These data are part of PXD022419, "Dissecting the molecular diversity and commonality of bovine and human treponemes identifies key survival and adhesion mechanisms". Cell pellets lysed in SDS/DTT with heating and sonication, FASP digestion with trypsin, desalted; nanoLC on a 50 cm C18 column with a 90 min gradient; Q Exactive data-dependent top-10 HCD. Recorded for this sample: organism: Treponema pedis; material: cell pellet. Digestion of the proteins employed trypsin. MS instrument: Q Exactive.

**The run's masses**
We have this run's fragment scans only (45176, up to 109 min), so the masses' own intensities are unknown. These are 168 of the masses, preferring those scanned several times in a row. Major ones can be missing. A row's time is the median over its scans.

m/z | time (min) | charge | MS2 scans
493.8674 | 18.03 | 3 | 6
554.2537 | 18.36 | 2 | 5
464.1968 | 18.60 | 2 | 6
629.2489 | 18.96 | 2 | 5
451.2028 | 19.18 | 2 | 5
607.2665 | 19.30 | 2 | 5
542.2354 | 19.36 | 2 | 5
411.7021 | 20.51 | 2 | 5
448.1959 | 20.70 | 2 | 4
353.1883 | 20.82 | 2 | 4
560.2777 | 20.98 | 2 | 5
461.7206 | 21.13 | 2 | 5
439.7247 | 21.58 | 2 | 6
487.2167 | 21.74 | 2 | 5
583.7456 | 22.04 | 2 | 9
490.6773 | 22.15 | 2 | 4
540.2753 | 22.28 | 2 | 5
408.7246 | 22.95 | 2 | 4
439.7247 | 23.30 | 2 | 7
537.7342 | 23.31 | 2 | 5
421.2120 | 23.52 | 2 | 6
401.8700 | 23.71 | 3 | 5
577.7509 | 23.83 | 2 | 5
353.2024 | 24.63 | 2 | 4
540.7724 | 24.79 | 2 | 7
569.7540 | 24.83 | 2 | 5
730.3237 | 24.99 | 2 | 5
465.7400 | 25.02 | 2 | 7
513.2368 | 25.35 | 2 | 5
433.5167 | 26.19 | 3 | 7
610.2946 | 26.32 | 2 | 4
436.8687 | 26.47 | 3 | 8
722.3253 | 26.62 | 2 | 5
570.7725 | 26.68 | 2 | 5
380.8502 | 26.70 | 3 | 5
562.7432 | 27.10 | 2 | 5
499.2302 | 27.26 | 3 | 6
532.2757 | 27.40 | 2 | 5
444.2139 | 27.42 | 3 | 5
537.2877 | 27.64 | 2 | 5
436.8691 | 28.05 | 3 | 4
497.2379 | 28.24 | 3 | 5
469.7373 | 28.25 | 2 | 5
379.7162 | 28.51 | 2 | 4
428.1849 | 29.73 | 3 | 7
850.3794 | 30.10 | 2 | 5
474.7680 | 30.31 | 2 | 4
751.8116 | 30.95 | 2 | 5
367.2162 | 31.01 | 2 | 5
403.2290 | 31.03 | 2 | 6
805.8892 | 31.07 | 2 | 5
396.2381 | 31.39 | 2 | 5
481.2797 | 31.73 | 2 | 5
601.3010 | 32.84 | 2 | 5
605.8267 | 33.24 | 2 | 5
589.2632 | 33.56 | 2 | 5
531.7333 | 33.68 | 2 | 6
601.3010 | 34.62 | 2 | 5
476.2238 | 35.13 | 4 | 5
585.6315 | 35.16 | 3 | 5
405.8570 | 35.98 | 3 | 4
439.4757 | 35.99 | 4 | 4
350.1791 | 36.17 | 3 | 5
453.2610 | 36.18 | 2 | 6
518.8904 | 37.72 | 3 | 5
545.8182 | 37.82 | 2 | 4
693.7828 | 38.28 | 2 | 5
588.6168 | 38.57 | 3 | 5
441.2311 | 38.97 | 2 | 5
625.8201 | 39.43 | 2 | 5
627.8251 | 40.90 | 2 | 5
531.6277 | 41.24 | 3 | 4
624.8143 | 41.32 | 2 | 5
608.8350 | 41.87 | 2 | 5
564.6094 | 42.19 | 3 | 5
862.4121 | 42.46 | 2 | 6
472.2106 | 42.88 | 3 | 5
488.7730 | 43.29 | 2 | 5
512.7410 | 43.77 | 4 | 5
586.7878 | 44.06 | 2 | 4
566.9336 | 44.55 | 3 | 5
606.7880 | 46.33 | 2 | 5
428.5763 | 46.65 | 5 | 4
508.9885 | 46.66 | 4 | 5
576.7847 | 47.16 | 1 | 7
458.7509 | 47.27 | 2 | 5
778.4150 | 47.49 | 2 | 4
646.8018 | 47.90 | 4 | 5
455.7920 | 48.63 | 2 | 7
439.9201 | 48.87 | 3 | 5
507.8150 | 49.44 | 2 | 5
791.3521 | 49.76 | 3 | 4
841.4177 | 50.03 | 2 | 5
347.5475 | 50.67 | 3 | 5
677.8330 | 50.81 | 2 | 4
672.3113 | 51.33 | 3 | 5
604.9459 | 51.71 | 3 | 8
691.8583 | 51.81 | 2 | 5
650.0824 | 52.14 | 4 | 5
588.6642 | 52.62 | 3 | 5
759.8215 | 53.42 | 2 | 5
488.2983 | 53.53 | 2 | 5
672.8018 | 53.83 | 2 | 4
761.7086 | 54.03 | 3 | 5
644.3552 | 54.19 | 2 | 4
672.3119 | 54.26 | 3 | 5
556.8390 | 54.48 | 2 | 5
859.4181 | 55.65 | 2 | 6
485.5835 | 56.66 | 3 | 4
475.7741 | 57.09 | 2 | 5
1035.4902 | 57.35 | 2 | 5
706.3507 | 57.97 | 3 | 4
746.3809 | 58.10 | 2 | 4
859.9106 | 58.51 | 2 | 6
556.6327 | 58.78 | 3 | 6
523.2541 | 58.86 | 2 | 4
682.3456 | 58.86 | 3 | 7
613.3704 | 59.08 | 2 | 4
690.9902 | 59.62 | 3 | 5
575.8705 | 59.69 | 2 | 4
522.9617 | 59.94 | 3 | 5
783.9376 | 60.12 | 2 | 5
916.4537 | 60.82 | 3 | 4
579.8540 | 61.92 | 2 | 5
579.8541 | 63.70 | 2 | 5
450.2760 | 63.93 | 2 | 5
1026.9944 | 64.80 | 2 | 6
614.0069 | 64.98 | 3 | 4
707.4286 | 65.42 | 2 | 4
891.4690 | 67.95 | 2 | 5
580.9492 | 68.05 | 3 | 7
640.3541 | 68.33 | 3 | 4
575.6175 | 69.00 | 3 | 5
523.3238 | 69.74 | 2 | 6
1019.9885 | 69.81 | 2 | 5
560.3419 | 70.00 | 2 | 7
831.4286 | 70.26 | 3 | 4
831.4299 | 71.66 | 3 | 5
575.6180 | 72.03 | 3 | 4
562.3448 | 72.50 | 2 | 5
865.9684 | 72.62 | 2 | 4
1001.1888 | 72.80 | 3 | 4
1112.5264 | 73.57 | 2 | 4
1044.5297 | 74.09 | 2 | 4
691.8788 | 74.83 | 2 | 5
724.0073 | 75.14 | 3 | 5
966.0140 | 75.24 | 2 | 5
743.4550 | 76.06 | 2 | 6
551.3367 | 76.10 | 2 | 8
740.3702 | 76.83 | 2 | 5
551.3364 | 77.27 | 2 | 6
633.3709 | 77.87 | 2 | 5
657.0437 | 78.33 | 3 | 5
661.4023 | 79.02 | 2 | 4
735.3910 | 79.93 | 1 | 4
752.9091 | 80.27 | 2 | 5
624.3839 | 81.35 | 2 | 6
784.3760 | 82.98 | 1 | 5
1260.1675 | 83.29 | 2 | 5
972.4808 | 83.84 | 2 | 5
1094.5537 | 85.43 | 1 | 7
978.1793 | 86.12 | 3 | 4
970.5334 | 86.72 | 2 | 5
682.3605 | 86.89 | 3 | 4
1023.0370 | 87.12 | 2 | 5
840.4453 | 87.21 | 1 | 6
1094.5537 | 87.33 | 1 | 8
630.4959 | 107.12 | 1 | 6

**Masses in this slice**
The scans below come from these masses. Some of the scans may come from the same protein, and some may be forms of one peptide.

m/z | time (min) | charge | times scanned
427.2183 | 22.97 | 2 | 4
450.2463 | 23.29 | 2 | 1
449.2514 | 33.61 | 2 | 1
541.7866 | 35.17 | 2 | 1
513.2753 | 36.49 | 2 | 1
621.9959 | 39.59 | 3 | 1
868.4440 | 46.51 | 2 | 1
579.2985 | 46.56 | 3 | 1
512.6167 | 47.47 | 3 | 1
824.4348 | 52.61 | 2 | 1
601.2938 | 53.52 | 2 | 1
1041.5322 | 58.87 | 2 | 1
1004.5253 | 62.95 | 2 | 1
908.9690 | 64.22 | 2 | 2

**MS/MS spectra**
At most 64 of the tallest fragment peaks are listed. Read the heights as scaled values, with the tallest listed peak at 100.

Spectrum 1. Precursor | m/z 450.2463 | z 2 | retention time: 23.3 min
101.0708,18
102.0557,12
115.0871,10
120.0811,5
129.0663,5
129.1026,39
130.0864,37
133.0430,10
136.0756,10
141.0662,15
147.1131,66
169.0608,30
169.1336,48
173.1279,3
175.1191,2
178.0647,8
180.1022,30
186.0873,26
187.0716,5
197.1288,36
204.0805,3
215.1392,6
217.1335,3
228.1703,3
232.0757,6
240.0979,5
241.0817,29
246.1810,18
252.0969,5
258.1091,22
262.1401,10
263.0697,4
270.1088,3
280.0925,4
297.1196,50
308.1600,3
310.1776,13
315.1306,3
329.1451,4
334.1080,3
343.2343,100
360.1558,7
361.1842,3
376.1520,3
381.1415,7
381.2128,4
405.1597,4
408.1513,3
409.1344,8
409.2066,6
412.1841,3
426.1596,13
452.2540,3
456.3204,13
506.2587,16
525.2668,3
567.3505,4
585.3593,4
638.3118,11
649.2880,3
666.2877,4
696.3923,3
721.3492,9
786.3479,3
Best match: EGQEIPVK
Reliability: highly likely
Source protein: Polyribonucleotide nucleotidyltransferase (pnp, S6A3D1, Treponema pedis)
Peak labels: 101.0708 Q immonium, 102.0557 a1, 129.1026 y1-H2O, 130.0864 y1-NH3, 147.1131 y1, 169.0608 b2-H2O, 169.1336 PV-CO internal, 186.0873 GQ internal, 187.0716 b2, 197.1288 PV internal, 228.1703 y2-H2O, 240.0979 QE-H2O internal, 246.1810 y2, 258.1091 QE internal, 297.1196 b3-H2O, 315.1306 b3, 343.2343 y3, 426.1596 b4-H2O, 456.3204 y4, 567.3505 y5-H2O, 585.3593 y5, 696.3923 y6-NH3
Probable second peptide in the scan: LM[+15.9949]DAAAYK (2+), giving 310.1776 y2, 376.1520 b3, 381.2128 y3, 452.2540 y4, 638.3118 y6

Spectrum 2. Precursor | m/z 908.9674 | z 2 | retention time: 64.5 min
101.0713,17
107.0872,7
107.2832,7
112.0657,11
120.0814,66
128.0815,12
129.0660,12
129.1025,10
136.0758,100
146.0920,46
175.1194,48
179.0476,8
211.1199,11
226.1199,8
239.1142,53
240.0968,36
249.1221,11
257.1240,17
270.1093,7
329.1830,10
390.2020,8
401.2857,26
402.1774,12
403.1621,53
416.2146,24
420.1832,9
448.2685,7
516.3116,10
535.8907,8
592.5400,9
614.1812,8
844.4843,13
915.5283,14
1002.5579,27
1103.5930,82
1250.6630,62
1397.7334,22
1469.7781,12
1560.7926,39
Best match: QQYFFTSASLQDIIR
Reliability: almost certain
Source protein: Alpha-1,4 glucan phosphorylase (glgP, S5ZNQ0, Treponema pedis)
Peak labels: 101.0713 a1, 120.0814 F immonium, 136.0758 Y immonium, 175.1194 y1, 239.1142 b2-H2O, 240.0968 b2-NH3, 249.1221 FT internal, 257.1240 b2, 329.1830 SLQ internal, 401.2857 y3, 402.1774 b3-H2O, 403.1621 b3-NH3, 420.1832 b3, 516.3116 y4, 844.4843 y7, 915.5283 y8, 1002.5579 y9, 1103.5930 y10, 1250.6630 y11, 1397.7334 y12, 1560.7926 y13

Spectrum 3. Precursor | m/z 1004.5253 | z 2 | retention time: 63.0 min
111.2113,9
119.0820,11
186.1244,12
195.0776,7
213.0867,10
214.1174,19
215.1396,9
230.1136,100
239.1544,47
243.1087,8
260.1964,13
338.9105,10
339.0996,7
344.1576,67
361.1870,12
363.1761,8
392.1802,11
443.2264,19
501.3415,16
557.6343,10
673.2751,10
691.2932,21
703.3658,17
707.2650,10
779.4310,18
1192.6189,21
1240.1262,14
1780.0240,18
Best match: TQNVFINPDSIYDIQIK
Reliability: highly likely
Source protein: Alpha-1,4 glucan phosphorylase (glgP, S5ZNQ0, Treponema pedis)
Peak labels: 186.1244 NV-CO internal, 213.0867 b2-NH3, 214.1174 NV internal, 230.1136 b2, 243.1087 QN internal, 260.1964 y2, 344.1576 b3, 361.1870 NVF internal, 392.1802 IYD internal, 443.2264 b4, 501.3415 y4, 691.2932 PDSIYD internal, 779.4310 y6

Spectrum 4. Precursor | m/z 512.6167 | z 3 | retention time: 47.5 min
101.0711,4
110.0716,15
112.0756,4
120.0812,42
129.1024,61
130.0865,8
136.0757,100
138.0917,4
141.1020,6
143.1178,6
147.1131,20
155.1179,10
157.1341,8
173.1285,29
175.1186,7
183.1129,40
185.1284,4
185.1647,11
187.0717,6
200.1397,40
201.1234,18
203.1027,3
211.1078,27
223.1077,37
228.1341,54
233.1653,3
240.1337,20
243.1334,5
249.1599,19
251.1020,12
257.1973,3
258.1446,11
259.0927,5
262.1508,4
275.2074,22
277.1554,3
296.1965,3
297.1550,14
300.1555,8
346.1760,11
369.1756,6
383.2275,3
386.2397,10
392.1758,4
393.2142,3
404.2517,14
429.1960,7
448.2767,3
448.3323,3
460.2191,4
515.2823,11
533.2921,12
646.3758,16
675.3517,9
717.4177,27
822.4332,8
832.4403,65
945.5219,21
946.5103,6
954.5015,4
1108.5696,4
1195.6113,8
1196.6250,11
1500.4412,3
Best match: LNLSYIDALEEKK
Reliability: almost certain
Source protein: Polyribonucleotide nucleotidyltransferase (pnp, S6A3D1, Treponema pedis)
Peak labels: 129.1024 y1-H2O, 130.0865 y1-NH3, 136.0757 Y immonium, 147.1131 y1, 157.1341 AL-CO internal, 173.1285 LS-CO internal, 183.1129 LS-H2O internal, 185.1284 AL internal, 187.0717 DA internal, 200.1397 a2, 201.1234 LS internal, 211.1078 b2-NH3, 223.1077 SY-CO internal, 228.1341 b2, 243.1334 LE internal, 249.1599 YI-CO internal, 251.1020 SY internal, 257.1973 y2-H2O, 258.1446 y4-H2O^2, 259.0927 EE internal, 275.2074 y2, 277.1554 YI internal, 300.1555 IDA internal, 386.2397 y3-H2O, 404.2517 y3, 429.1960 DALE internal, 515.2823 y4-H2O, 533.2921 y4, 646.3758 y5, 717.4177 y6, 832.4403 y7, 945.5219 y8, 1195.6113 y10, 1196.6250 y10 iso1

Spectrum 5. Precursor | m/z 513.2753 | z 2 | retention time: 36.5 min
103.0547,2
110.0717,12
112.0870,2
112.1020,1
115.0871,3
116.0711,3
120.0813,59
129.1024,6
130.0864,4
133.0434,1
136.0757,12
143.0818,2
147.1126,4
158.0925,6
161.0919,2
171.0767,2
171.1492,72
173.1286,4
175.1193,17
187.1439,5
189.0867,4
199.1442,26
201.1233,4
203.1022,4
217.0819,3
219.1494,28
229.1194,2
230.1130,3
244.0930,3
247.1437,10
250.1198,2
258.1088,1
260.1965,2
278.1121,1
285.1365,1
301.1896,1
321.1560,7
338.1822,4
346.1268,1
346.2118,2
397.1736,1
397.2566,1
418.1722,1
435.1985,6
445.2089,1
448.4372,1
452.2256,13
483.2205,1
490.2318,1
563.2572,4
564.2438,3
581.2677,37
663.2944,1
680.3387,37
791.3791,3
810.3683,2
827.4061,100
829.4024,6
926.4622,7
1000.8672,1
Best match: VVFVENYR
Reliability: almost certain
Source protein: Alpha-1,4 glucan phosphorylase (glgP, S5ZNQ0, Treponema pedis)
Peak labels: 112.0870 R-NH3 immonium, 120.0813 F immonium, 136.0757 Y immonium, 158.0925 y1-NH3, 171.1492 a2, 175.1193 y1, 199.1442 b2, 201.1233 VE-CO internal, 219.1494 VF-CO internal, 229.1194 VE internal, 244.0930 EN internal, 247.1437 VF internal, 250.1198 NY-CO internal, 278.1121 NY internal, 321.1560 y2-NH3, 338.1822 y2, 346.2118 b3, 435.1985 y3-NH3, 452.2256 y3, 490.2318 FVEN internal, 563.2572 y4-H2O, 564.2438 y4-NH3, 581.2677 y4, 680.3387 y5, 827.4061 y6

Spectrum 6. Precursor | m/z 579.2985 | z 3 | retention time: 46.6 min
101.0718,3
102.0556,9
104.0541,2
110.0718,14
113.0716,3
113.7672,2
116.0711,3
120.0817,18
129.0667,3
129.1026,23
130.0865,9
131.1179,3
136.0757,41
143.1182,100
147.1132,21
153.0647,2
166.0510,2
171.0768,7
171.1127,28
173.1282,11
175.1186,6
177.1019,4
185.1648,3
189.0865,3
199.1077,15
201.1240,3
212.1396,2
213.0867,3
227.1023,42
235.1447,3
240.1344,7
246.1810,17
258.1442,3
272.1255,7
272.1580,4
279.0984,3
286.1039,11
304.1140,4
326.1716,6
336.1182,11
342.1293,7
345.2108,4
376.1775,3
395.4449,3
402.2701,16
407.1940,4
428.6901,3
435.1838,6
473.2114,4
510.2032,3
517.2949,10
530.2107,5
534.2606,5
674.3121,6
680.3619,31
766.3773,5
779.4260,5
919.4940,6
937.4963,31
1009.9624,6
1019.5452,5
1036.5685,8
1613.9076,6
Best match: GITSDPEVGTVYDGVVK
Reliability: almost certain
Source protein: Polyribonucleotide nucleotidyltransferase (pnp, S6A3D1, Treponema pedis)
Peak labels: 102.0556 E immonium, 129.1026 y1-H2O, 130.0865 y1-NH3, 136.0757 Y immonium, 143.1182 a2, 147.1132 y1, 171.0768 TS-H2O internal, 171.1127 b2, 173.1282 y3^2, 189.0865 TS internal, 199.1077 PE-CO internal, 201.1240 TV internal, 213.0867 DP internal, 227.1023 PE internal, 240.1344 VGT-H2O internal, 246.1810 y2, 258.1442 VGT internal, 272.1255 DGV internal, 272.1580 b3, 279.0984 YD internal, 286.1039 TSD-H2O internal, 304.1140 TSD internal, 326.1716 PEV internal, 336.1182 YDG internal, 342.1293 DPE internal, 402.2701 y4, 435.1838 VYDG internal, 517.2949 y5, 680.3619 y6, 779.4260 y7, 919.4940 y9-H2O, 937.4963 y9, 1019.5452 y10-NH3, 1036.5685 y10

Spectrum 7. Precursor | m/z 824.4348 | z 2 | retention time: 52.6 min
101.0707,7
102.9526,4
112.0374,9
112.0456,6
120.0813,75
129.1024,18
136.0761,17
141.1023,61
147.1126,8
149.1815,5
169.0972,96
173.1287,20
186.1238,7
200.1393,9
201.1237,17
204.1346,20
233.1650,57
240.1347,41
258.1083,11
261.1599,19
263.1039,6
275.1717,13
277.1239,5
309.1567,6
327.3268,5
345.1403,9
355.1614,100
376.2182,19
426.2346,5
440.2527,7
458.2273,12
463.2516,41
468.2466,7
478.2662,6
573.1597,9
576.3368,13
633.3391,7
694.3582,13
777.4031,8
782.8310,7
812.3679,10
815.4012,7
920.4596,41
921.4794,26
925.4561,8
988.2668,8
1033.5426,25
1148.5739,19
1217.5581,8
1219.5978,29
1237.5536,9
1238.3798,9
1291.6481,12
Best match: LFPAADISEQISTAGK
Reliability: almost certain
Source protein: Alpha-1,4 glucan phosphorylase (glgP, S5ZNQ0, Treponema pedis)
Peak labels: 101.0707 Q immonium, 120.0813 F immonium, 129.1024 y1-H2O, 147.1126 y1, 186.1238 y2-H2O, 204.1346 y2, 233.1650 a2, 240.1347 PAA internal, 258.1083 AAD internal, 261.1599 b2, 275.1717 y3, 345.1403 SEQ internal, 355.1614 PAAD internal, 376.2182 y4, 458.2273 ISEQ internal, 463.2516 y5, 468.2466 PAADI internal, 576.3368 y6, 694.3582 y14^2, 920.4596 y9, 1033.5426 y10, 1148.5739 y11, 1219.5978 y12

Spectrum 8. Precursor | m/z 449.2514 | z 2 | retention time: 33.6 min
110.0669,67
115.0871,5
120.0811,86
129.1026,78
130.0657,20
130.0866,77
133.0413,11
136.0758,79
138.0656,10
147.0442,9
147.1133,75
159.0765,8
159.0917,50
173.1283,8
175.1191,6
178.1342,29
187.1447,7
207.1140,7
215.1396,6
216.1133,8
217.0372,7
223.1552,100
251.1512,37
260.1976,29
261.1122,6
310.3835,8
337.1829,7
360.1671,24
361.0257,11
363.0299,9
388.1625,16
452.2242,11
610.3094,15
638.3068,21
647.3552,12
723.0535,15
Best match: HIGSGWIK
Reliability: almost certain
Source protein: Alpha-1,4 glucan phosphorylase (glgP, S5ZNQ0, Treponema pedis)
Peak labels: 129.1026 y1-H2O, 130.0866 y1-NH3, 147.1133 y1, 159.0917 W immonium, 223.1552 a2, 251.1512 b2, 260.1976 y2, 388.1625 GSGW internal, 452.2242 b5, 610.3094 a6, 638.3068 b6, 647.3552 y6

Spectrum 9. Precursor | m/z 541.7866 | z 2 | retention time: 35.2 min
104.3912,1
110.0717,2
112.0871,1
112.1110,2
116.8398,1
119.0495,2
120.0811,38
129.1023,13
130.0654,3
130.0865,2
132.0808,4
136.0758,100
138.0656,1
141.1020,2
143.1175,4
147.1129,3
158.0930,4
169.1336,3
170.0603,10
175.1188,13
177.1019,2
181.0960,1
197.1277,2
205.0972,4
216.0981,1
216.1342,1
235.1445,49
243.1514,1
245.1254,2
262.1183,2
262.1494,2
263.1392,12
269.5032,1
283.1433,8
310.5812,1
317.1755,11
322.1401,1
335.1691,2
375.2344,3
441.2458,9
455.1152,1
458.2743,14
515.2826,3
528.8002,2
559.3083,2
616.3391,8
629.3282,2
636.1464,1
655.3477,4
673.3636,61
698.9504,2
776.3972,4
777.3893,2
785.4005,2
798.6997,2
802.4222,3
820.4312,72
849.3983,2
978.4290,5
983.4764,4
Best match: VYFGGTPVSR
Reliability: almost certain
Source protein: Alpha-1,4 glucan phosphorylase (glgP, S5ZNQ0, Treponema pedis)
Peak labels: 112.0871 R-NH3 immonium, 120.0811 F immonium, 136.0758 Y immonium, 158.0930 y1-NH3, 169.1336 PV-CO internal, 175.1188 y1, 177.1019 FG-CO internal, 197.1277 PV internal, 205.0972 FG internal, 216.0981 GGT internal, 235.1445 a2, 245.1254 b2-H2O, 262.1183 FGG internal, 262.1494 y2, 263.1392 b2, 441.2458 y4-NH3, 458.2743 y4, 616.3391 y6, 655.3477 y7-H2O, 673.3636 y7, 802.4222 y8-H2O, 820.4312 y8

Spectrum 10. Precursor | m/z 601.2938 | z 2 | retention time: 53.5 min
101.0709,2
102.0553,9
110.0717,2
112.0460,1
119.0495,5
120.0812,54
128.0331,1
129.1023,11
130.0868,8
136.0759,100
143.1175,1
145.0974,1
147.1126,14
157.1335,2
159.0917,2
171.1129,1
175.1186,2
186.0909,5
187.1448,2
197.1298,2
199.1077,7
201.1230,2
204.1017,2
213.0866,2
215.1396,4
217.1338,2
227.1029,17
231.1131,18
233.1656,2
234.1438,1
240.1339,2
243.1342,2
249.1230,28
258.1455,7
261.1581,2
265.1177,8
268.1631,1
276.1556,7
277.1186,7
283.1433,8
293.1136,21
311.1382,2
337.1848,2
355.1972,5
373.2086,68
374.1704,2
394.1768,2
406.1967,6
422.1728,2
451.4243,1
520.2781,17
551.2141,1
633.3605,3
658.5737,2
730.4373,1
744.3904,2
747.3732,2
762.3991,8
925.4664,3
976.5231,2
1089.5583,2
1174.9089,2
Best match: EFYELFPEK
Reliability: almost certain
Source protein: Alpha-1,4 glucan phosphorylase (glgP, S5ZNQ0, Treponema pedis)
Peak labels: 102.0553 a1, 120.0812 F immonium, 129.1023 y1-H2O, 130.0868 y1-NH3, 136.0759 Y immonium, 147.1126 y1, 199.1077 PE-CO internal, 215.1396 EL-CO internal, 227.1029 PE internal, 233.1656 LF-CO internal, 243.1342 EL internal, 249.1230 a2, 258.1455 y2-H2O, 261.1581 LF internal, 265.1177 YE-CO internal, 276.1556 y2, 277.1186 b2, 283.1433 FY-CO internal, 293.1136 YE internal, 311.1382 FY internal, 355.1972 y3-H2O, 373.2086 y3, 374.1704 FPE internal, 406.1967 YEL internal, 422.1728 b3-H2O, 520.2781 y4, 551.2141 b4-H2O, 633.3605 y5, 744.3904 y6-H2O, 762.3991 y6, 925.4664 y7

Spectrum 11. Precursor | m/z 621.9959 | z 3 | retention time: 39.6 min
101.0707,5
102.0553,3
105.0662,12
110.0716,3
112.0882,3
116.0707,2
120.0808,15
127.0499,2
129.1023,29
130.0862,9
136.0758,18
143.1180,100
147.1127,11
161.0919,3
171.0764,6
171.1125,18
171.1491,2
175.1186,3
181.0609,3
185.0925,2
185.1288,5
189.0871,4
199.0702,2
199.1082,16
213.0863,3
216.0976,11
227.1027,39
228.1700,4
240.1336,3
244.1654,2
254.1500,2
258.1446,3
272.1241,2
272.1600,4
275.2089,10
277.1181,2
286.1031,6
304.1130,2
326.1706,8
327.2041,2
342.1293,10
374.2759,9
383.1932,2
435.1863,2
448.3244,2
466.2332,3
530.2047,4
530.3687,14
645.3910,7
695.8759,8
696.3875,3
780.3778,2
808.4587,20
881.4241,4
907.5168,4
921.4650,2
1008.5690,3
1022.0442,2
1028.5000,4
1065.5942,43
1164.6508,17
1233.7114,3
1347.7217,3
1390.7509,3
Against scan 6, this peptide measures about 128.09 Da heavier. The peaks in common include that scan's b2, b3 and y1. Moved by the same mass: that scan's y2 to 374.2759 (y3 here), y4 to 530.3687 (y5 here), y5 to 645.3910 (y6 here), y6 to 808.4587 (y7 here), y7 to 907.5168 (y8 here).
Best match: GITSDPEVGTVYDGVVKK
Reliability: almost certain
Source protein: Polyribonucleotide nucleotidyltransferase (pnp, S6A3D1, Treponema pedis)
Peak labels: 102.0553 E immonium, 129.1023 y1-H2O, 130.0862 y1-NH3, 136.0758 Y immonium, 143.1180 a2, 147.1127 y1, 161.0919 TS-CO internal, 171.0764 TS-H2O internal, 171.1125 b2, 185.0925 DP-CO internal, 189.0871 TS internal, 199.1082 PE-CO internal, 213.0863 DP internal, 227.1027 PE internal, 228.1700 VK internal, 240.1336 VGT-H2O internal, 244.1654 a3, 254.1500 b3-H2O, 258.1446 VGT internal, 272.1241 DGV internal, 272.1600 b3, 275.2089 y2, 286.1031 TSD-H2O internal, 304.1130 TSD internal, 326.1706 PEV internal, 342.1293 DPE internal, 374.2759 y3, 383.1932 PEVG internal, 435.1863 VYDG internal, 530.3687 y5, 645.3910 y6, 695.8759 y13^2, 808.4587 y7, 907.5168 y8, 1008.5690 y9, 1065.5942 y10, 1164.6508 y11, 1390.7509 y13

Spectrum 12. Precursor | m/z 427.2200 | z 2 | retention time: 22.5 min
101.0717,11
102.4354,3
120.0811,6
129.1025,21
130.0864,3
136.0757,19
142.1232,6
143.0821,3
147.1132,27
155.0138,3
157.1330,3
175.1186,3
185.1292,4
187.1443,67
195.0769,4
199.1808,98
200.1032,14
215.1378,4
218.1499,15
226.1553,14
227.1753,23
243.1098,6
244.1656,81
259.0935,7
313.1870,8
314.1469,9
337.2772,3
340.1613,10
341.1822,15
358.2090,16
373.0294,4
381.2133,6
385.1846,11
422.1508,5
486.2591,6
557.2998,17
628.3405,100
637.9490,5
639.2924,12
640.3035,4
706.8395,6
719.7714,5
Best match: TIEEYAK
Reliability: highly likely
Source protein: Alpha-1,4 glucan phosphorylase (glgP, S5ZNQ0, Treponema pedis)
Peak labels: 129.1025 y1-H2O, 130.0864 y1-NH3, 136.0757 Y immonium, 147.1132 y1, 187.1443 a2, 215.1378 b2, 218.1499 y2, 381.2133 y3, 639.2924 y5

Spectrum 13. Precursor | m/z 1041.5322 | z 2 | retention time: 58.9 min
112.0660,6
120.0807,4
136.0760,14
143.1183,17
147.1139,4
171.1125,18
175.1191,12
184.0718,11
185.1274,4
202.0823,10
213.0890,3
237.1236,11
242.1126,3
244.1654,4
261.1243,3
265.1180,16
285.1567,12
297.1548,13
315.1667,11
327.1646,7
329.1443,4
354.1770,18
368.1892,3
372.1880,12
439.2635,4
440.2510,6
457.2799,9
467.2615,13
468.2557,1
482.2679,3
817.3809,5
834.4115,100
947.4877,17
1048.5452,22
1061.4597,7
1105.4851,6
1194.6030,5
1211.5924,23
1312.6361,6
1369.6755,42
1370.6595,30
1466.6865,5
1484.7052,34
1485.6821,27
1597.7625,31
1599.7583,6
Best match: AVNSLIDGTYTLPGEQTFR
Reliability: almost certain
Source protein: Alpha-1,4 glucan phosphorylase (glgP, S5ZNQ0, Treponema pedis)
Peak labels: 120.0807 F immonium, 136.0760 Y immonium, 143.1183 a2, 171.1125 b2, 175.1191 y1, 184.0718 NS-H2O internal, 202.0823 NS internal, 237.1236 TY-CO internal, 265.1180 TY internal, 285.1567 b3, 297.1548 NSL-H2O internal, 315.1667 NSL internal, 354.1770 b4-H2O, 372.1880 b4, 467.2615 b5-H2O, 817.3809 y7-NH3, 834.4115 y7, 947.4877 y8, 1048.5452 y9, 1211.5924 y10, 1312.6361 y11, 1369.6755 y12, 1466.6865 y13-H2O, 1484.7052 y13, 1597.7625 y14

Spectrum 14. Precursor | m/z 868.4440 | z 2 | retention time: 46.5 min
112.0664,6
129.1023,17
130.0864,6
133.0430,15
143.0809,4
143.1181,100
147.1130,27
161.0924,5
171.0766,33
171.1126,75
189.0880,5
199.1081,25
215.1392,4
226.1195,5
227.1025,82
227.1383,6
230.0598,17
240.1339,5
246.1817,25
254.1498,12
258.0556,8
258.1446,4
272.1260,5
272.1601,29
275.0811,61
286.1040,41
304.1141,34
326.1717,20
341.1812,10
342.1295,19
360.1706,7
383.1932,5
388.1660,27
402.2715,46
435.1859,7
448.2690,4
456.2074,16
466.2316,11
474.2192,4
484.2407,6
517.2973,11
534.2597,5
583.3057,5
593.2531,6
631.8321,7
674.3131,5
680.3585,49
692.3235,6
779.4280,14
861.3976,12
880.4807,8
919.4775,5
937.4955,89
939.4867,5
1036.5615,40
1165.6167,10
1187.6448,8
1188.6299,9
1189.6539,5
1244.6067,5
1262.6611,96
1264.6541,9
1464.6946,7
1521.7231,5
Same neutral mass as scan 6, at another charge and at about the same time. The peaks in common include scan 6's y1, y2, y4, y5, y6, y7, y9 and y10.
Best match: GITSDPEVGTVYDGVVK
Reliability: almost certain
Source protein: Polyribonucleotide nucleotidyltransferase (pnp, S6A3D1, Treponema pedis)
Peak labels: 129.1023 y1-H2O, 130.0864 y1-NH3, 143.1181 a2, 147.1130 y1, 161.0924 TS-CO internal, 171.0766 TS-H2O internal, 171.1126 b2, 189.0880 TS internal, 199.1081 PE-CO internal, 215.1392 IT internal, 227.1025 PE internal, 240.1339 VGT-H2O internal, 246.1817 y2, 254.1498 b3-H2O, 258.1446 VGT internal, 272.1260 DGV internal, 272.1601 b3, 286.1040 TSD-H2O internal, 304.1141 TSD internal, 326.1717 PEV internal, 341.1812 b4-H2O, 342.1295 DPE internal, 383.1932 PEVG internal, 402.2715 y4, 435.1859 VYDG internal, 456.2074 b5-H2O, 474.2192 b5, 484.2407 PEVGT internal, 517.2973 y5, 583.3057 y11^2, 631.8321 y12^2, 680.3585 y6, 779.4280 y7, 880.4807 y8, 919.4775 y9-H2O, 937.4955 y9, 1036.5615 y10, 1165.6167 y11, 1262.6611 y12

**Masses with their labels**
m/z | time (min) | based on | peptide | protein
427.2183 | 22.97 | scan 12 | TIEEYAK | glgP
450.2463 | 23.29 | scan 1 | EGQEIPVK | pnp
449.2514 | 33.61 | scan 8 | HIGSGWIK | glgP
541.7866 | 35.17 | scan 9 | VYFGGTPVSR | glgP
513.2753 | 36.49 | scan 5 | VVFVENYR | glgP
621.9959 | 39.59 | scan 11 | GITSDPEVGTVYDGVVKK | pnp
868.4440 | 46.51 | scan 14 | GITSDPEVGTVYDGVVK | pnp
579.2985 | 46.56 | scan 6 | GITSDPEVGTVYDGVVK | pnp
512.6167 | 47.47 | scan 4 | LNLSYIDALEEKK | pnp
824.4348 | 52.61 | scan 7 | LFPAADISEQISTAGK | glgP
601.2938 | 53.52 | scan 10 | EFYELFPEK | glgP
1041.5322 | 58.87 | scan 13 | AVNSLIDGTYTLPGEQTFR | glgP
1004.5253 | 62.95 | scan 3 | TQNVFINPDSIYDIQIK | glgP
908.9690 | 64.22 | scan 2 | QQYFFTSASLQDIIR | glgP

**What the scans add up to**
- Scans 1, 4, 6, 11 and 14: 4 peptides of Polyribonucleotide nucleotidyltransferase (pnp, S6A3D1, Treponema pedis). These scans cover residues 614-631, 668-675 and 685-697 of its 697 residues.
- Scans 2, 3, 5, 7, 8, 9, 10, 12 and 13: 9 peptides of Alpha-1,4 glucan phosphorylase (glgP, S5ZNQ0, Treponema pedis). These scans cover residues 181-190, 281-295, 446-454, 482-489, 528-544, 618-625, 632-647, 718-736 and 799-805 of its 816 residues.